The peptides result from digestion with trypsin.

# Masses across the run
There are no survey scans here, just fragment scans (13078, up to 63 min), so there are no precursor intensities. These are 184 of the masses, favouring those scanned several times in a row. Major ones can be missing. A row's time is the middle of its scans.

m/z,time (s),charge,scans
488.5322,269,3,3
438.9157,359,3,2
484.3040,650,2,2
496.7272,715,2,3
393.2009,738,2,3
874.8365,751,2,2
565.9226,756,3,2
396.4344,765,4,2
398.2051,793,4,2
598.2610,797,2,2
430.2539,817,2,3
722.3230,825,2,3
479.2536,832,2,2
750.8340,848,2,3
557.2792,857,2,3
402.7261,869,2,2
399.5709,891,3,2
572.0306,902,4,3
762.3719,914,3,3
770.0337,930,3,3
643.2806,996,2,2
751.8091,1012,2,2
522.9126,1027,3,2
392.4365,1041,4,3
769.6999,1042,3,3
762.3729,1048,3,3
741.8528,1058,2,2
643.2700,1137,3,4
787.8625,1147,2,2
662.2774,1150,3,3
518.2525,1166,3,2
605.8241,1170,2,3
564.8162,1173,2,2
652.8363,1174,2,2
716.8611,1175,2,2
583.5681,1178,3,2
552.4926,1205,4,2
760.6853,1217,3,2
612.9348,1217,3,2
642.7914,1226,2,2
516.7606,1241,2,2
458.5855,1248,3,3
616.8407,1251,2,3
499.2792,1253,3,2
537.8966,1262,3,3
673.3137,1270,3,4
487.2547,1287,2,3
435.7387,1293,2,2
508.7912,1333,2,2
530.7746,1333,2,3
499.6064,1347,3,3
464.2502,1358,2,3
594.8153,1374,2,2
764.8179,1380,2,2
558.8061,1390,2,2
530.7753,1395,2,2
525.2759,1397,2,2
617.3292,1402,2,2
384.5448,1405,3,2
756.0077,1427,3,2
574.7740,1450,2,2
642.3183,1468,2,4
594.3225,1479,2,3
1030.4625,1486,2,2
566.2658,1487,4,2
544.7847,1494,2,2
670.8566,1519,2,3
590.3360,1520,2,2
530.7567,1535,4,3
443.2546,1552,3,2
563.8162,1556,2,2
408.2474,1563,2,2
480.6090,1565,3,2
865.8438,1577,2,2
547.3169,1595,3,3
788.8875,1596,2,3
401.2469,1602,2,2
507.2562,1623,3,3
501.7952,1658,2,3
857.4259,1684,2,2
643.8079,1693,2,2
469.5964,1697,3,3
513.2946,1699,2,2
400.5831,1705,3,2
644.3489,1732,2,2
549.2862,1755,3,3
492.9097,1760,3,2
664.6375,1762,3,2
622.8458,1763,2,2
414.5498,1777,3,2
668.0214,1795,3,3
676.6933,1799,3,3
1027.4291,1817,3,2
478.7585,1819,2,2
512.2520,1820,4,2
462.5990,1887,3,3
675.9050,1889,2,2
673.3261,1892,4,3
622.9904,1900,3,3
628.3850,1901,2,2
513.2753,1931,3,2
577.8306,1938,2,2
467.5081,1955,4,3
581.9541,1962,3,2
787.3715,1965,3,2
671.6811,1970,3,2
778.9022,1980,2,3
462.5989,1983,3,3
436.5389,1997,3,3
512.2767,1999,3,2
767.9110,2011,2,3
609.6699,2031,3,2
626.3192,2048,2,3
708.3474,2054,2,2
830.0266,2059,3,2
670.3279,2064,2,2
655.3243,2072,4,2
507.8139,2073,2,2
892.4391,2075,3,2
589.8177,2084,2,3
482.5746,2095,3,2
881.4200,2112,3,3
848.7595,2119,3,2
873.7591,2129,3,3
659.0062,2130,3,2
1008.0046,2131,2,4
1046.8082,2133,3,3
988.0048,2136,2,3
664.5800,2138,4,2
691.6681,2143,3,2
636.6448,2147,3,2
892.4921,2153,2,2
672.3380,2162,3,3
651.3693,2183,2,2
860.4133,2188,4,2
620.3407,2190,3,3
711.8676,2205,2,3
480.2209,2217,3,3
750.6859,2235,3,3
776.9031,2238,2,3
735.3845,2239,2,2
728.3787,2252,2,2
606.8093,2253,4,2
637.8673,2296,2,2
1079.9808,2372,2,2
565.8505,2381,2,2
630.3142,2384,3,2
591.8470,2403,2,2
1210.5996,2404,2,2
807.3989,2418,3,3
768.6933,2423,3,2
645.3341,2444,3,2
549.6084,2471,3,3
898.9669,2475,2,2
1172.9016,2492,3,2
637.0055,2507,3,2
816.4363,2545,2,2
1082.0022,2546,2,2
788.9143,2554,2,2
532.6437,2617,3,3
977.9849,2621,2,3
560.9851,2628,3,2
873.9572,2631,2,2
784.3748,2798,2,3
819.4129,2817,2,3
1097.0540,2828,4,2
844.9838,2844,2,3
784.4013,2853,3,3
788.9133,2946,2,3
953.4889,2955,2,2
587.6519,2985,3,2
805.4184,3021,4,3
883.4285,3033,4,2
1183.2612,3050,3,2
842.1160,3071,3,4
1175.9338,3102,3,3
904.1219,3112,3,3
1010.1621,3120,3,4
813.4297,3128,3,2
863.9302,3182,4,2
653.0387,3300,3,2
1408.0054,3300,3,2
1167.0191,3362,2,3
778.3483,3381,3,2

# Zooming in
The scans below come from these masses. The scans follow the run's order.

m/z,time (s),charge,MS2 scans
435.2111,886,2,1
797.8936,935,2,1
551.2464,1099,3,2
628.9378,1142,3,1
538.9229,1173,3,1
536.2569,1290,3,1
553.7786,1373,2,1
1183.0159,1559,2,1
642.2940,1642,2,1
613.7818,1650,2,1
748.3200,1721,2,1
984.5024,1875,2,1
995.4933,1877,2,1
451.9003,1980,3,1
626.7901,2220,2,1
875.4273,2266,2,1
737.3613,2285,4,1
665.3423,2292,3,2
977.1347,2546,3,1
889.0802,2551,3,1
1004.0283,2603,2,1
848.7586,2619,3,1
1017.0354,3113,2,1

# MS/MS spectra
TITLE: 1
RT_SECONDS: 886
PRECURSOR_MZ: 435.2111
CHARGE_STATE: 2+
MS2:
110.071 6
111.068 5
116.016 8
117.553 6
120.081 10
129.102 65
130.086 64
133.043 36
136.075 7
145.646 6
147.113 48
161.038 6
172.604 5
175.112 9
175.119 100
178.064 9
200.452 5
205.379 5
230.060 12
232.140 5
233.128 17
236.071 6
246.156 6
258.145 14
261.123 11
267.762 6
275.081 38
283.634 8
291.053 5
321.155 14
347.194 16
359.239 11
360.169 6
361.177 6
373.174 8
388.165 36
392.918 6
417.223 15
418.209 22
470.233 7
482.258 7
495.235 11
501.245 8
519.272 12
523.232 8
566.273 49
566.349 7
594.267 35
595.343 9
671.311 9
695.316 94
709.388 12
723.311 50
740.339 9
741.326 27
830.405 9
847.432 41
Top hit: unknown

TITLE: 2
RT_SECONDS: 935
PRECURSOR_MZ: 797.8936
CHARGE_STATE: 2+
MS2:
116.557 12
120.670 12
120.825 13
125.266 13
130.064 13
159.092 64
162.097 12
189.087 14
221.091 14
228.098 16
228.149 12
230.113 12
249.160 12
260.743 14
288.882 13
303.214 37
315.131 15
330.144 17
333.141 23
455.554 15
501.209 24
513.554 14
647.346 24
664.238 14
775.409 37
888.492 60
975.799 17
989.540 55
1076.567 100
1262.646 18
Top hit: STGSWSTLQTQDRK - 99%
Fragment assignments: 1076.567 y9, 159.092 immonium W, 888.492 y7, 989.540 y8, 303.214 y2, 775.409 y6, 501.209 b5-H2O, 647.346 y5, 333.141 b4, 1262.646 y10, 228.098 b3-H2O, 315.131 b4-H2O, 189.087 b2, 230.113 QT internal

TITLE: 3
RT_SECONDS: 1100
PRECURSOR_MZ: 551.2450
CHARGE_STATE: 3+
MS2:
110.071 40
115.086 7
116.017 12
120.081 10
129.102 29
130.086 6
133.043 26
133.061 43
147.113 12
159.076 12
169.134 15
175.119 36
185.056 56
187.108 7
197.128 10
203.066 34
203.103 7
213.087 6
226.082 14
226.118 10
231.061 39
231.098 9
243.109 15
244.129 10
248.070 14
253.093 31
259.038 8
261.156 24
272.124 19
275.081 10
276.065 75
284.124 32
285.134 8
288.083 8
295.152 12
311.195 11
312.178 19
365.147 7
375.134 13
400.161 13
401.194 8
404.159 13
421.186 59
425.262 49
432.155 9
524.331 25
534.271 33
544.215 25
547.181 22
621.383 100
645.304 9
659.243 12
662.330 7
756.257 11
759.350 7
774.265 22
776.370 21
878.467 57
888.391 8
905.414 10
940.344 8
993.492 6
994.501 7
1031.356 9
Top hit: DC(+57.02)VGDVTENQIC(+57.02)NK - 90%
Fragment assignments: 276.065 b2, 421.186 y3, 534.271 y4, 129.102 y1-H2O, 133.043 immonium C(cam), 261.156 y2, 547.181 b5, 776.370 y6, 272.124 VGD internal, 248.070 a2, 404.159 y3-NH3, 375.134 b3, 147.113 y1, 244.129 y2-NH3, 905.414 y7, 432.155 b4, 645.304 y5-NH3, 888.391 y7-NH3, 759.350 y6-NH3, 662.330 y5, 130.086 y1-NH3

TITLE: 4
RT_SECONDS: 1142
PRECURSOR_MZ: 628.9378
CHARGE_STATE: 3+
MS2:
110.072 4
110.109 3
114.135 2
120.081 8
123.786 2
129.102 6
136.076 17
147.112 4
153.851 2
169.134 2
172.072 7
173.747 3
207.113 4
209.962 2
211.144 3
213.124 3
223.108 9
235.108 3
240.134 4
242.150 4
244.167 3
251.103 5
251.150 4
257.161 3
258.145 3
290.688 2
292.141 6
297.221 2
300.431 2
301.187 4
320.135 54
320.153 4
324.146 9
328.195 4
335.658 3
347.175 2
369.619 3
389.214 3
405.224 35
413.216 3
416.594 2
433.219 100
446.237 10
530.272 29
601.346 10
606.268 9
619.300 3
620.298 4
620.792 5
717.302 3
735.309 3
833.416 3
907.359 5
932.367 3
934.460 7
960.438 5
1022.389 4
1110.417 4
Top hit: GNIQLSYSDGDEC(+57.02)GGGQK - 99%
Fragment assignments: 136.076 immonium Y, 446.237 y5, 606.268 y6, 172.072 b2, 129.102 y1-H2O, 960.438 b9-H2O, 907.359 y9, 147.112 y1, 1022.389 y10, 735.309 y7, 717.302 y7-H2O, 258.145 y2-NH3, 389.214 y4, 257.161 a3, 413.216 b4

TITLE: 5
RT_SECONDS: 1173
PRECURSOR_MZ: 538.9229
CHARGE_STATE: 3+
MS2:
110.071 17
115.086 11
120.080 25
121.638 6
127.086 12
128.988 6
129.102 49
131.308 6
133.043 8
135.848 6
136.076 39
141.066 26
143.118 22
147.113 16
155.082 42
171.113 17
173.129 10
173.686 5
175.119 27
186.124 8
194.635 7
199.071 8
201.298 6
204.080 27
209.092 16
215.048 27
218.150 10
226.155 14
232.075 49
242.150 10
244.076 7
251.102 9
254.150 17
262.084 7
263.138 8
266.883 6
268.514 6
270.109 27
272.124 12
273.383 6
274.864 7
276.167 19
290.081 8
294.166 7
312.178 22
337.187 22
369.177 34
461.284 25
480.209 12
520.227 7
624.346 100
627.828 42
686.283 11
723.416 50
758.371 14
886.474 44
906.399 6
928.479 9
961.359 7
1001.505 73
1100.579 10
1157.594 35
Top hit: AC(+57.02)EPGVDYVYK(+57.02)TR - 90%
Fragment assignments: 624.346 y4, 1001.505 y7, 723.416 y5, 232.075 b2, 886.474 y6, 155.082 PG internal, 627.828 y10(2+), 136.076 immonium Y, 1157.594 y9, 369.177 PGVD internal, 204.080 a2, 175.119 y1, 461.284 y3, 276.167 y2, 254.150 PGV internal, 127.086 PG-CO internal, 272.124 GVD internal, 1100.579 y8, 133.043 immonium C(cam), 290.081 C(+57.02)E internal, 263.138 YV internal, 262.084 C(+57.02)E-CO internal

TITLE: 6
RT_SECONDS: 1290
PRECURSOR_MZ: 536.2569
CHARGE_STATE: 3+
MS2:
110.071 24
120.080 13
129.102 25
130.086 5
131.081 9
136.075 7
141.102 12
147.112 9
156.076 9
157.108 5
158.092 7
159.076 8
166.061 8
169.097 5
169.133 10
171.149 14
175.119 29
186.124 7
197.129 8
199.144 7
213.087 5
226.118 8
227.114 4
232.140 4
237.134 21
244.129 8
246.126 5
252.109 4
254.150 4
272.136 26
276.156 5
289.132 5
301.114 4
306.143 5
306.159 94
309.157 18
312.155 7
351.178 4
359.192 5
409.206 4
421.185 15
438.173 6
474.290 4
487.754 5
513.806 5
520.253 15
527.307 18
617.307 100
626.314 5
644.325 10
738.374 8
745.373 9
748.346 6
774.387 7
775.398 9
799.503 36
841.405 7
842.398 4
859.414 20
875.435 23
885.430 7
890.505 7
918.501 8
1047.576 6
Top hit: GTLDKETNMPVDMR - 99%
Fragment assignments: 617.307 y5, 306.159 y2, 175.119 y1, 859.414 b8, 309.157 y5(2+), 421.185 y3, 520.253 y4, 644.325 b6, 169.133 PV-CO internal, 745.373 b7, 131.081 a2, 244.129 DK internal, 159.076 b2, 197.129 PV internal, 158.092 y1-NH3, 312.155 PVD internal, 841.405 b8-H2O, 748.346 y6, 359.192 KET internal, 157.108 y1-H2O, 289.132 y2-NH3, 626.314 b6-H2O, 254.150 b3-H2O

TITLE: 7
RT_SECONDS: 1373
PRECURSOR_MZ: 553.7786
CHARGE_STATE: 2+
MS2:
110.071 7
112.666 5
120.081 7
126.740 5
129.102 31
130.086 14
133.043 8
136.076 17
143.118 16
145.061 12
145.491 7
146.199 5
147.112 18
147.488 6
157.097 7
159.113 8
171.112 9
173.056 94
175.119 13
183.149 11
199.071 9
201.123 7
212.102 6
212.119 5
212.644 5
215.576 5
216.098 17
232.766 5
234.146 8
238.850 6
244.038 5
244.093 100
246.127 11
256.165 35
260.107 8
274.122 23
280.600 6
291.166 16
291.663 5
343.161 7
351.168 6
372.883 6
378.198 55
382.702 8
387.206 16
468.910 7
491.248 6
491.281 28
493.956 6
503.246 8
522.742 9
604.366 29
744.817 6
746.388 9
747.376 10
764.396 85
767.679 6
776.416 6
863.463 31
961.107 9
Top hit: DGAVC(+57.02)LLSGSK - 99%
Fragment assignments: 244.093 b3, 173.056 b2, 764.396 y7, 378.198 y4, 863.463 y8, 129.102 y1-H2O, 604.366 y6, 491.281 y5, 274.122 C(+57.02)L internal, 147.112 y1, 216.098 a3, 387.206 C(+57.02)LL internal, 291.166 y3, 143.118 AV-CO internal, 130.086 y1-NH3, 145.061 a2, 246.127 C(+57.02)L-CO internal, 747.376 y7-NH3, 171.112 AV internal, 746.388 y7-H2O, 133.043 immonium C(cam), 234.146 y2, 260.107 VC(+57.02) internal, 382.702 y7(2+), 343.161 b4, 201.123 LS internal

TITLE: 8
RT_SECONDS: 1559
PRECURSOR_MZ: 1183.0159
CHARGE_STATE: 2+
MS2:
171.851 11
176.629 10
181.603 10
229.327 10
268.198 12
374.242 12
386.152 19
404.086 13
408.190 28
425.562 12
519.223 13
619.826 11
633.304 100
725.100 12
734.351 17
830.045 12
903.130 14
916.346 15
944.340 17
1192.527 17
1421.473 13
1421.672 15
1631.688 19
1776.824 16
Top hit: STEEAEC(+57.02)HPYGWALTPQC(+57.02)TK - 60%; else something unlisted - 40%
Fragment assignments: 633.304 y5, 408.190 y3, 386.152 PQC(+57.02) internal, 1631.688 b14, 944.340 b8, 734.351 y6, 1421.672 y12, 916.346 a8, 519.223 y4-NH3

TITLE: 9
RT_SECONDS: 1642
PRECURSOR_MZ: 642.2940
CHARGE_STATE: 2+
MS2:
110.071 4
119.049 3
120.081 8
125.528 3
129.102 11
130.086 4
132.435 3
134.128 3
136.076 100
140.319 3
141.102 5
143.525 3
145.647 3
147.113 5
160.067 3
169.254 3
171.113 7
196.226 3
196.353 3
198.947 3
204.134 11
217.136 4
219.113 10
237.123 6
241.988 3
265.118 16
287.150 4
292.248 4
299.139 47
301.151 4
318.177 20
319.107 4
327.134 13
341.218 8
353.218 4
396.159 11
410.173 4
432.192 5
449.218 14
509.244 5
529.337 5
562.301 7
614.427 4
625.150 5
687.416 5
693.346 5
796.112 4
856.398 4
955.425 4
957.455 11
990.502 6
Top hit: no reliable match

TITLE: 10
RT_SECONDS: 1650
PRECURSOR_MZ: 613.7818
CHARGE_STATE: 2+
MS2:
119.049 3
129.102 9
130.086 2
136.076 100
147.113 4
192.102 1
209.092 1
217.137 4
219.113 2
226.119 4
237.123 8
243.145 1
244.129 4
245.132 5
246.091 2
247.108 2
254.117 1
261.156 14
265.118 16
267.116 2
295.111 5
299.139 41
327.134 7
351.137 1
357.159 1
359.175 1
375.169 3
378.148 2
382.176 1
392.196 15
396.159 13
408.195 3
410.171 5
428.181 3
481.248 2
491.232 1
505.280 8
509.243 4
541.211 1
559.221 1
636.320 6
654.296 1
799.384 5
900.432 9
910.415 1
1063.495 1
Top hit: YYTYMIMNK - 99%
Fragment assignments: 136.076 immonium Y, 299.139 a2, 265.118 YT internal, 392.196 y3, 261.156 y2, 396.159 TYM internal, 129.102 y1-H2O, 900.432 y7, 237.123 YT-CO internal, 505.280 y4, 327.134 b2, 636.320 y5, 410.171 b3-H2O, 799.384 y6, 295.111 YM internal, 245.132 MI internal, 244.129 y2-NH3, 217.137 MI-CO internal, 147.113 y1, 509.243 TYMI internal, 428.181 b3, 375.169 y3-NH3, 408.195 YMI internal, 267.116 YM-CO internal, 247.108 YT-H2O internal, 130.086 y1-NH3, 246.091 MN internal, 378.148 TYM-H2O internal, 1063.495 y8, 243.145 y2-H2O, 559.221 YTYM internal, 359.175 IMN internal

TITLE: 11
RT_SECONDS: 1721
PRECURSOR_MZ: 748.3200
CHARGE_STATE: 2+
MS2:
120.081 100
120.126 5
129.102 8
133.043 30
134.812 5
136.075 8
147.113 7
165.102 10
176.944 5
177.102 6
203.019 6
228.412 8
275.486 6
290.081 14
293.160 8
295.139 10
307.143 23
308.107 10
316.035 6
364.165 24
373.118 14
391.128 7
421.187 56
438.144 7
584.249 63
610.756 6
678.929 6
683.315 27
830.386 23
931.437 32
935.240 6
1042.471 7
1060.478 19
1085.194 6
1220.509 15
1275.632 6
Top hit: AGFC(+57.02)ETFVYGGC(+57.02)K - 99%
Fragment assignments: 120.081 immonium F, 584.249 y5, 421.187 y4, 931.437 y8, 133.043 immonium C(cam), 683.315 y6, 364.165 y3, 830.386 y7, 307.143 y2, 1060.478 y9, 1220.509 y10, 290.081 C(+57.02)E internal, 373.118 C(+57.02)ET-H2O internal, 308.107 FC(+57.02) internal, 136.075 immonium Y, 129.102 y1-H2O, 1042.471 y9-H2O, 147.113 y1, 391.128 C(+57.02)ET internal, 438.144 YGGC(+57.02) internal, 610.756 y10(2+)

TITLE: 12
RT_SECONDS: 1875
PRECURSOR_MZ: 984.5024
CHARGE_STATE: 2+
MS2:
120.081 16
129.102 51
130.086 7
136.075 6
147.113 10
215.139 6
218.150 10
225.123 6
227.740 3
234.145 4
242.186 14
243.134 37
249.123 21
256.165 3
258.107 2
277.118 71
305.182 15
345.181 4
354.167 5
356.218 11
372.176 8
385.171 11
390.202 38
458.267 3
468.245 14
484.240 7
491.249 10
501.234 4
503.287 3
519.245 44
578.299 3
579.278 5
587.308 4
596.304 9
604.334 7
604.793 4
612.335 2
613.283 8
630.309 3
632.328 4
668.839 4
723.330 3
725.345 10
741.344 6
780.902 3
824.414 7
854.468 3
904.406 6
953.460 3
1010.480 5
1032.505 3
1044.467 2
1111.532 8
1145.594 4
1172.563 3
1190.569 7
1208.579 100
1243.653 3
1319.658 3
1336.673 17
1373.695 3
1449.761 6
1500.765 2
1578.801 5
Top hit: FELELKPTGEVEQYSAK - 99%
Fragment assignments: 1208.579 y11, 277.118 b2, 129.102 y1-H2O, 519.245 b4, 390.202 b3, 243.134 EL internal, 249.123 a2, 1336.673 y12, 120.081 immonium F, 305.182 y3, 242.186 LK internal, 468.245 y4, 356.218 LEL internal, 385.171 PTGE internal, 218.150 y2, 147.113 y1, 725.345 y6, 491.249 a4, 596.304 y5, 1111.532 y10, 613.283 PTGEVE internal, 372.176 ELE internal, 484.240 PTGEV internal, 604.334 a5, 1190.569 y11-H2O, 824.414 y7, 130.086 y1-NH3, 225.123 EL-H2O internal, 1449.761 y13, 136.075 immonium Y, 215.139 EL-CO internal, 1010.480 y9, 1578.801 y14, 354.167 ELE-H2O internal, 579.278 y5-NH3, 668.839 y12(2+), 632.328 b5, 604.793 y11(2+), 501.234 b4-H2O, 1319.658 y12-NH3, 578.299 y5-H2O, 780.902 y14-H2O(2+), 1243.653 b11, 953.460 y8, 258.107 EQ internal, 1500.765 b13

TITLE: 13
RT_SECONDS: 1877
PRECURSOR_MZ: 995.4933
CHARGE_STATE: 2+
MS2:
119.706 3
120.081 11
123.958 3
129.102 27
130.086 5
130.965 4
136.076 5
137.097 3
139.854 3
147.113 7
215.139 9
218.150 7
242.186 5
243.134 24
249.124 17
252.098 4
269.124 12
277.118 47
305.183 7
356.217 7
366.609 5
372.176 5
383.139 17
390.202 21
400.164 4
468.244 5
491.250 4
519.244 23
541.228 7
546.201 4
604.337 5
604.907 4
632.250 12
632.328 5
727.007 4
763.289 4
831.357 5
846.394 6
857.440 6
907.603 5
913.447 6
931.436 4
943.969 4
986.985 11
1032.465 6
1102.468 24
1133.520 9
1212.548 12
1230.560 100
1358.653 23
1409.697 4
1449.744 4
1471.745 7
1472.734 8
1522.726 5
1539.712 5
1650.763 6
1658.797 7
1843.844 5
Compared with scan 12, the neutral mass is about 21.98 Da heavier. Shared peaks include scan 12's b2, b3, b4, b5, y1, y2, y3 and y4. Moved by the same mass: that scan's b13 to 1522.726, y7 to 846.394, y9 to 1032.465, y11 to 1230.560, y12 to 1358.653.
Top hit: FELELKPTGEVEQYSAK with a sodium ion in place of a proton (+21.982 Da) (unlocalised) - 90%
Fragment assignments: 1230.560 y11, 277.118 b2, 129.102 y1-H2O, 243.134 EL internal, 1358.653 y12, 519.244 b4, 390.202 b3, 249.124 a2, 1212.548 y11-H2O, 986.985 p-NH3(2+), 120.081 immonium F, 215.139 EL-CO internal, 305.183 y3, 1471.745 y13, 147.113 y1, 218.150 y2, 356.217 LEL internal, 1032.465 y9, 857.440 y15(2+), 846.394 y7, 604.337 a5, 468.244 y4, 1522.726 b13, 242.186 LK internal, 632.328 b5, 136.076 immonium Y, 130.086 y1-NH3, 372.176 ELE internal, 491.250 a4

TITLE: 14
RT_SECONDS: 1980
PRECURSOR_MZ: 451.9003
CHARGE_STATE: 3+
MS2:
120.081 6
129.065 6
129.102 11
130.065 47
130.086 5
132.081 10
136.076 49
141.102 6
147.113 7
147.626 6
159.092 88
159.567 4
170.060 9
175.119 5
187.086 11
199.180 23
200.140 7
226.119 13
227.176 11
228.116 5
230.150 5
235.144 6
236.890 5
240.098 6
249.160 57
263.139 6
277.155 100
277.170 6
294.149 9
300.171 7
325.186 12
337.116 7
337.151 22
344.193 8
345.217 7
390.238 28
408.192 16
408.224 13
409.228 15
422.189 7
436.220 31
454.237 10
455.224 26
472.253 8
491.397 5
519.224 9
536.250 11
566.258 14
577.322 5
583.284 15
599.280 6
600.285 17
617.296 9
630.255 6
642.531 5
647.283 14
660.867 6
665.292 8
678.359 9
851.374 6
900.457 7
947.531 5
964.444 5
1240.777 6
Top hit: IYIIWEQNM(+15.99)K - 99%
Fragment assignments: 277.155 b2, 159.092 immonium W, 249.160 a2, 136.076 immonium Y, 390.238 b3, 199.180 II-CO internal, 408.192 y3, 647.283 y5-H2O, 536.250 y4, 129.102 y1-H2O, 227.176 II internal, 519.224 y4-NH3, 294.149 y2, 665.292 y5, 344.193 y3-CH4SO, 472.253 y4-CH4SO, 300.171 IW internal, 147.113 y1, 900.457 y7-CH4SO, 851.374 y6, 130.086 y1-NH3, 230.150 y2-CH4SO

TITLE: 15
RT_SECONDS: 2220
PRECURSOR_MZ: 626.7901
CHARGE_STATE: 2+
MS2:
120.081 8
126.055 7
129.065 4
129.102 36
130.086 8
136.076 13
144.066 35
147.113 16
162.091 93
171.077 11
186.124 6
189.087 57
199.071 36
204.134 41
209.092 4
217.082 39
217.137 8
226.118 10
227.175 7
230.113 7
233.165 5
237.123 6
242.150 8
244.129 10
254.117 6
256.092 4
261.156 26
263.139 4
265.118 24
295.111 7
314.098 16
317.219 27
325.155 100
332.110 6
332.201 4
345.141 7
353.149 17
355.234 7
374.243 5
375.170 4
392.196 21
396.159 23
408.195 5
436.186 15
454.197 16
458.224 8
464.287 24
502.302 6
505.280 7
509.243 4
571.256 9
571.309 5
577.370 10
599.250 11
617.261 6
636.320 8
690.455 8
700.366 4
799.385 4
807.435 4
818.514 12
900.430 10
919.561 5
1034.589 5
Relative to scan 10, this peptide measures about 26.02 Da heavier. Recurring here: scan 10's y1, y2, y3, y4, y5, y6 and y7. Shifted by that mass: that scan's b2 to 353.149, b3 to 454.197.
Top hit: (+26.02)-YYTYMIMNK - 90%
Fragment assignments: 325.155 a2, 162.091 a1, 129.102 y1-H2O, 261.156 y2, 396.159 TYM internal, 392.196 y3, 353.149 b2, 454.197 b3, 147.113 y1, 436.186 b3-H2O, 136.076 immonium Y, 599.250 b4-H2O, 900.430 y7, 244.129 y2-NH3, 130.086 y1-NH3, 636.320 y5, 505.280 y4, 617.261 b4, 408.195 YMI internal, 375.170 y3-NH3, 799.385 y6, 509.243 TYMI internal

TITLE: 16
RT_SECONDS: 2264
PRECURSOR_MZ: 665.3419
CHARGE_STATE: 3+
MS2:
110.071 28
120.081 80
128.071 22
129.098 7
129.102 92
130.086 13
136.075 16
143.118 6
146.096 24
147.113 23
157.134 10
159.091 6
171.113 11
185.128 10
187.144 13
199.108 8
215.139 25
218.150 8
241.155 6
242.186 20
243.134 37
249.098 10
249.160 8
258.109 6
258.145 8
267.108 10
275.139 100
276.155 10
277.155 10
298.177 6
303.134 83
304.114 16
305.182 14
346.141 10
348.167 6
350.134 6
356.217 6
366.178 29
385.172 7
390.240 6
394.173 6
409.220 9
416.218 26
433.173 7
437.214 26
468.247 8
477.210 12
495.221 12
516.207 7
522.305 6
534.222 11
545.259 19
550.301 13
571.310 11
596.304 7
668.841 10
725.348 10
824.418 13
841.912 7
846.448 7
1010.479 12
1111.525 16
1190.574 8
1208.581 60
Against scan 12, the neutral mass is about 26.01 Da heavier. The peaks in common include scan 12's y4, y5, y6, y7, y9, y10, y11 and y12(2+). Shifted by that mass: scan 12's b2 to 303.134, b3 to 416.218, b4 to 545.259.
Top hit: (+26.02)-FELELKPTGEVEQYSAK - 90%
Fragment assignments: 275.139 a2, 129.102 y1-H2O, 303.134 b2, 120.081 immonium F, 1208.581 y11, 243.134 EL internal, 416.218 b3, 215.139 EL-CO internal, 146.096 a1, 147.113 y1, 242.186 LK internal, 545.259 b4, 1111.525 y10, 136.075 immonium Y, 305.182 y3, 130.086 y1-NH3, 824.418 y7, 1010.479 y9, 171.113 PT-CO internal, 668.841 y12(2+), 725.348 y6, 199.108 PT internal, 1190.574 y11-H2O, 468.247 y4, 218.150 y2, 596.304 y5, 846.448 y15(2+), 385.172 PTGE internal, 258.109 EQ internal, 356.217 LEL internal

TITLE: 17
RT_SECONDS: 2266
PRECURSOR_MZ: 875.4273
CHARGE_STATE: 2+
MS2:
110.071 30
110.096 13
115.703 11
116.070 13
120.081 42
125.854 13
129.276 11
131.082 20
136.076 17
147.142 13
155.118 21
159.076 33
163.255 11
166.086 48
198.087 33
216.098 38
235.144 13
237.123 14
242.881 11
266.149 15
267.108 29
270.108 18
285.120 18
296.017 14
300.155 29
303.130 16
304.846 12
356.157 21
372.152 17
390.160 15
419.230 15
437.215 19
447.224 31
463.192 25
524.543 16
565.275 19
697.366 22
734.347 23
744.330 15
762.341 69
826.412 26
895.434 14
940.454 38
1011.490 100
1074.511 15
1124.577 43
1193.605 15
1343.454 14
Top hit: ADIFLHENALSSQSAF - 99%
Fragment assignments: 1011.490 b9, 166.086 y1, 1124.577 b10, 120.081 immonium F, 216.098 SQ internal, 940.454 b8, 198.087 SQ-H2O internal, 159.076 a2, 447.224 b4, 110.071 immonium H, 267.108 HE internal, 300.155 b3, 826.412 b7, 697.366 b6, 285.120 SSQ-H2O internal, 303.130 SSQ internal, 419.230 a4, 1193.605 b11-H2O, 390.160 SSQS internal, 237.123 y2

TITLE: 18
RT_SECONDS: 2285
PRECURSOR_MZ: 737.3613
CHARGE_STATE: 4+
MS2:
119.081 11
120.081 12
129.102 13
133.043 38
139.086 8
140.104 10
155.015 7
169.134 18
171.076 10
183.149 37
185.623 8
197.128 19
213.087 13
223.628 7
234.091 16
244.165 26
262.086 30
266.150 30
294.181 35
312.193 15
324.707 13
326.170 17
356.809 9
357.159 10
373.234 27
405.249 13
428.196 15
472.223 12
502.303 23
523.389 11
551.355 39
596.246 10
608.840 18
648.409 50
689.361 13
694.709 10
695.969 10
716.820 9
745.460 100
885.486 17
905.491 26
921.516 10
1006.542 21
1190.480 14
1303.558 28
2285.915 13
Top hit: C(+57.02)TEEGKWSPDLPVC(+57.02)APITC(+57.02)PPPPIPK - 90%
Fragment assignments: 745.460 y7, 648.409 y6, 551.355 y5, 133.043 a1, 294.181 PIT-H2O internal, 262.086 b2, 1303.558 b11, 373.234 y7(2+), 244.165 y2, 905.491 y8, 502.303 PPPPI internal, 1006.542 y9, 197.128 PV internal, 169.134 PV-CO internal, 608.840 y11(2+), 326.170 PDL internal, 234.091 a2, 428.196 PVC(+57.02)A internal, 312.193 PIT internal, 1190.480 b10, 324.707 y6(2+), 129.102 y1-H2O, 405.249 PPPI internal, 213.087 PD internal, 472.223 PITC(+57.02) internal, 357.159 PVC(+57.02) internal

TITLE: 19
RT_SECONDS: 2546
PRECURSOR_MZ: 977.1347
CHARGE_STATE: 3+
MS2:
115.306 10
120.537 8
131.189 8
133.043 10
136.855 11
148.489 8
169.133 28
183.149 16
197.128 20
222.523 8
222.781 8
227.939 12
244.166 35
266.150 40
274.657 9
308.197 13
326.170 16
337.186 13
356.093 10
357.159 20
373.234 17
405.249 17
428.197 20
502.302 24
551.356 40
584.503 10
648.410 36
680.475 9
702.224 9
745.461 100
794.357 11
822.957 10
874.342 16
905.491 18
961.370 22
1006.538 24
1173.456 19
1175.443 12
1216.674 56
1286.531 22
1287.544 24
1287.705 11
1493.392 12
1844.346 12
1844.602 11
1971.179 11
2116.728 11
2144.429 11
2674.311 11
Top hit: C(+39.99)TEEGKWSPDLPVC(+57.02)APITC(+57.02)PPPPIPK - 40%; else something unlisted - 60%
Fragment assignments: 745.461 y7, 1216.674 y11, 551.356 y5, 648.410 y6, 244.166 y2, 169.133 PV-CO internal, 1287.544 b11 isotope, 502.302 PPPPI internal, 1006.538 y9, 1286.531 b11, 961.370 b8, 197.128 PV internal, 428.197 PVC(+57.02)A internal, 357.159 PVC(+57.02) internal, 1173.456 b10, 905.491 y8, 373.234 y7(2+), 405.249 PPPI internal, 874.342 b7, 326.170 PDL internal, 308.197 PPI internal, 1287.705 y12, 133.043 immonium C(cam), 356.093 b3-H2O

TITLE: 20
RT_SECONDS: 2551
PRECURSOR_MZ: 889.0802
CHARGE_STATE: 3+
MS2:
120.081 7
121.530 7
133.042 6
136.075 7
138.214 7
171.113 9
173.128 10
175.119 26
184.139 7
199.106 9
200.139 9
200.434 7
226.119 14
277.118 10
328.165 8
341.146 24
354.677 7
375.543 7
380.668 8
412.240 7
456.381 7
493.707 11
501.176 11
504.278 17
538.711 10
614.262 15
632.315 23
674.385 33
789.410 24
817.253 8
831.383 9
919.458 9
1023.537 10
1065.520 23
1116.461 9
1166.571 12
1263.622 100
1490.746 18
Top hit: PQDC(+57.02)ISTNC(+57.02)VNLPTFEDAVLTDR - 99%
Fragment assignments: 1263.622 y11, 674.385 y6, 175.119 y1, 341.146 b3, 789.410 y7, 1065.520 y9, 632.315 y11(2+), 1490.746 y13, 504.278 y4, 614.262 b5, 226.119 b2, 1166.571 y10, 501.176 b4, 277.118 FE internal, 199.106 PT internal, 171.113 AV internal, 120.081 immonium F, 133.042 immonium C(cam)

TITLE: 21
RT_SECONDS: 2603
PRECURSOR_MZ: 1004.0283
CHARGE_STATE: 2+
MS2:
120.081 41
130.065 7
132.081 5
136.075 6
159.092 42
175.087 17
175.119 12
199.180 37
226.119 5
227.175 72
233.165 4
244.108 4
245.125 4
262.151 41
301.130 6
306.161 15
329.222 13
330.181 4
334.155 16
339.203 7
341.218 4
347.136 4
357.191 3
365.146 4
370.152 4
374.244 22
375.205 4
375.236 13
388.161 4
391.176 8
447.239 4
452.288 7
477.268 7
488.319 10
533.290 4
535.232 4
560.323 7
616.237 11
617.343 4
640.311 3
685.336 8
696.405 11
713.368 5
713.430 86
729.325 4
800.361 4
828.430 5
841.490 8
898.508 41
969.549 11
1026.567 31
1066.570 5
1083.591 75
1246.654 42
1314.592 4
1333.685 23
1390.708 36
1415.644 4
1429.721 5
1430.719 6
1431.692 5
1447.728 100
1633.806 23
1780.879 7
Top hit: LLFWGGSYGGAGQPQLISR - 99%
Fragment assignments: 1447.728 y15, 713.430 y6, 1083.591 y11, 227.175 b2, 1246.654 y12, 159.092 immonium W, 898.508 y8, 120.081 immonium F, 262.151 y2, 199.180 a2, 1390.708 y14, 1026.567 y10, 1333.685 y13, 1633.806 y16, 374.244 b3, 334.155 FW internal, 306.161 FW-CO internal, 375.236 y3, 175.119 y1, 696.405 y6-NH3, 969.549 y9, 488.319 y4, 841.490 y7, 391.176 FWG internal, 452.288 PQLI internal, 560.323 b4, 339.203 PQL internal, 1780.879 y17, 1430.719 y15-H2O isotope, 301.130 WGG internal, 136.075 immonium Y, 1429.721 y15-H2O, 226.119 QP internal, 1066.570 y11-NH3, 244.108 WG internal, 533.290 y11-H2O(2+), 388.161 WGGS internal, 617.343 b5, 365.146 GGSY internal, 447.239 LFW internal, 245.125 y2-NH3
Probable second peptide in the scan: MGPSNVVPGDSMQLAITGGNEEGFFTTQK (3+), giving 477.268 y4, 685.336 b7, 828.430 y7, 1314.592 y12, 1415.644 y13

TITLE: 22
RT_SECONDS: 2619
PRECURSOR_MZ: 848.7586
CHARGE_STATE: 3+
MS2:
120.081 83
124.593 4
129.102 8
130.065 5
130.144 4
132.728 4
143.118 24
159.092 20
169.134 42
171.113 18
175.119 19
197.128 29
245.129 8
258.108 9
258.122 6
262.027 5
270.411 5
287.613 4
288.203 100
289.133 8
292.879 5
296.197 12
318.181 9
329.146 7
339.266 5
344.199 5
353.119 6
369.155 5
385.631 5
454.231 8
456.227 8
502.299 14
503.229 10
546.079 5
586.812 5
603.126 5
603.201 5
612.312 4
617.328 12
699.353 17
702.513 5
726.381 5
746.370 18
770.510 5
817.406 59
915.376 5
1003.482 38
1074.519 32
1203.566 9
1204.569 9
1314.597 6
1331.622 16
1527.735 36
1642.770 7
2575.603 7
Top hit: not identified

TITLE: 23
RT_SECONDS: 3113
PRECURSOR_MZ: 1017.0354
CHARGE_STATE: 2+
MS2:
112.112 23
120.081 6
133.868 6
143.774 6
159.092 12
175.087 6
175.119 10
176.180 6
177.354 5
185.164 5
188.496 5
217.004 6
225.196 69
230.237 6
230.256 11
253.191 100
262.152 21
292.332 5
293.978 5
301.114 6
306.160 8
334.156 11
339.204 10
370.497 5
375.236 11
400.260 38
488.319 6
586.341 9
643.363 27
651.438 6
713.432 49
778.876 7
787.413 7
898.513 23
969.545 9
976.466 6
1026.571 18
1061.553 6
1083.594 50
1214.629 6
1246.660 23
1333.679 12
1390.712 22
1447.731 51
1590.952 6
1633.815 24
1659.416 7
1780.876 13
Against scan 21, this peptide measures about 26.01 Da heavier. Shared peaks include that scan's y10, y11, y12, y13, y14, y15, y16 and y17. Moved by the same mass: scan 21's b2 to 253.191, b3 to 400.260, b4 to 586.341, b5 to 643.363.
Top hit: (+26.02)-LLFWGGSYGGAGQPQLISR - 85%; else something unlisted - 15%
Fragment assignments: 253.191 b2, 225.196 a2, 1447.731 y15, 1083.594 y11, 713.432 y6, 400.260 b3, 643.363 b5, 1633.815 y16, 112.112 a1, 1246.660 y12, 898.513 y8, 1390.712 y14, 262.152 y2, 1026.571 y10, 1780.876 y17, 1333.679 y13, 159.092 immonium W, 375.236 y3, 334.156 FW internal, 175.119 y1, 339.204 PQL internal, 586.341 b4, 969.545 y9, 306.160 FW-CO internal, 787.413 b7, 488.319 y4, 120.081 immonium F

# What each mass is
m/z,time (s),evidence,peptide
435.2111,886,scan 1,unknown
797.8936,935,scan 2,STGSWSTLQTQDRK
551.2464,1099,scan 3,DC(+57.02)VGDVTENQIC(+57.02)NK
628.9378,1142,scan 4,GNIQLSYSDGDEC(+57.02)GGGQK
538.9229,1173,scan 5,AC(+57.02)EPGVDYVYK(+57.02)TR
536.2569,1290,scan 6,GTLDKETNMPVDMR
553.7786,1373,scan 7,DGAVC(+57.02)LLSGSK
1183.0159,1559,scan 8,STEEAEC(+57.02)HPYGWALTPQC(+57.02)TK (uncertain)
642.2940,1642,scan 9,unknown
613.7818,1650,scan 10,YYTYMIMNK
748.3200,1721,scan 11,AGFC(+57.02)ETFVYGGC(+57.02)K
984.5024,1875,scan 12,FELELKPTGEVEQYSAK
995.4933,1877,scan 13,FELELKPTGEVEQYSAK with a sodium ion in place of a proton (+21.982 Da) (unlocalised)
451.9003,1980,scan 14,IYIIWEQNM(+15.99)K
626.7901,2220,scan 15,(+26.02)-YYTYMIMNK
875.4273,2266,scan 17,ADIFLHENALSSQSAF
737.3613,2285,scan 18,C(+57.02)TEEGKWSPDLPVC(+57.02)APITC(+57.02)PPPPIPK
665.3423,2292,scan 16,(+26.02)-FELELKPTGEVEQYSAK
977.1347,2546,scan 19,C(+39.99)TEEGKWSPDLPVC(+57.02)APITC(+57.02)PPPPIPK (only a guess)
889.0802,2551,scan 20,PQDC(+57.02)ISTNC(+57.02)VNLPTFEDAVLTDR
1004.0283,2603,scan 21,LLFWGGSYGGAGQPQLISR
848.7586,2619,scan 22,unknown
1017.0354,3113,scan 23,(+26.02)-LLFWGGSYGGAGQPQLISR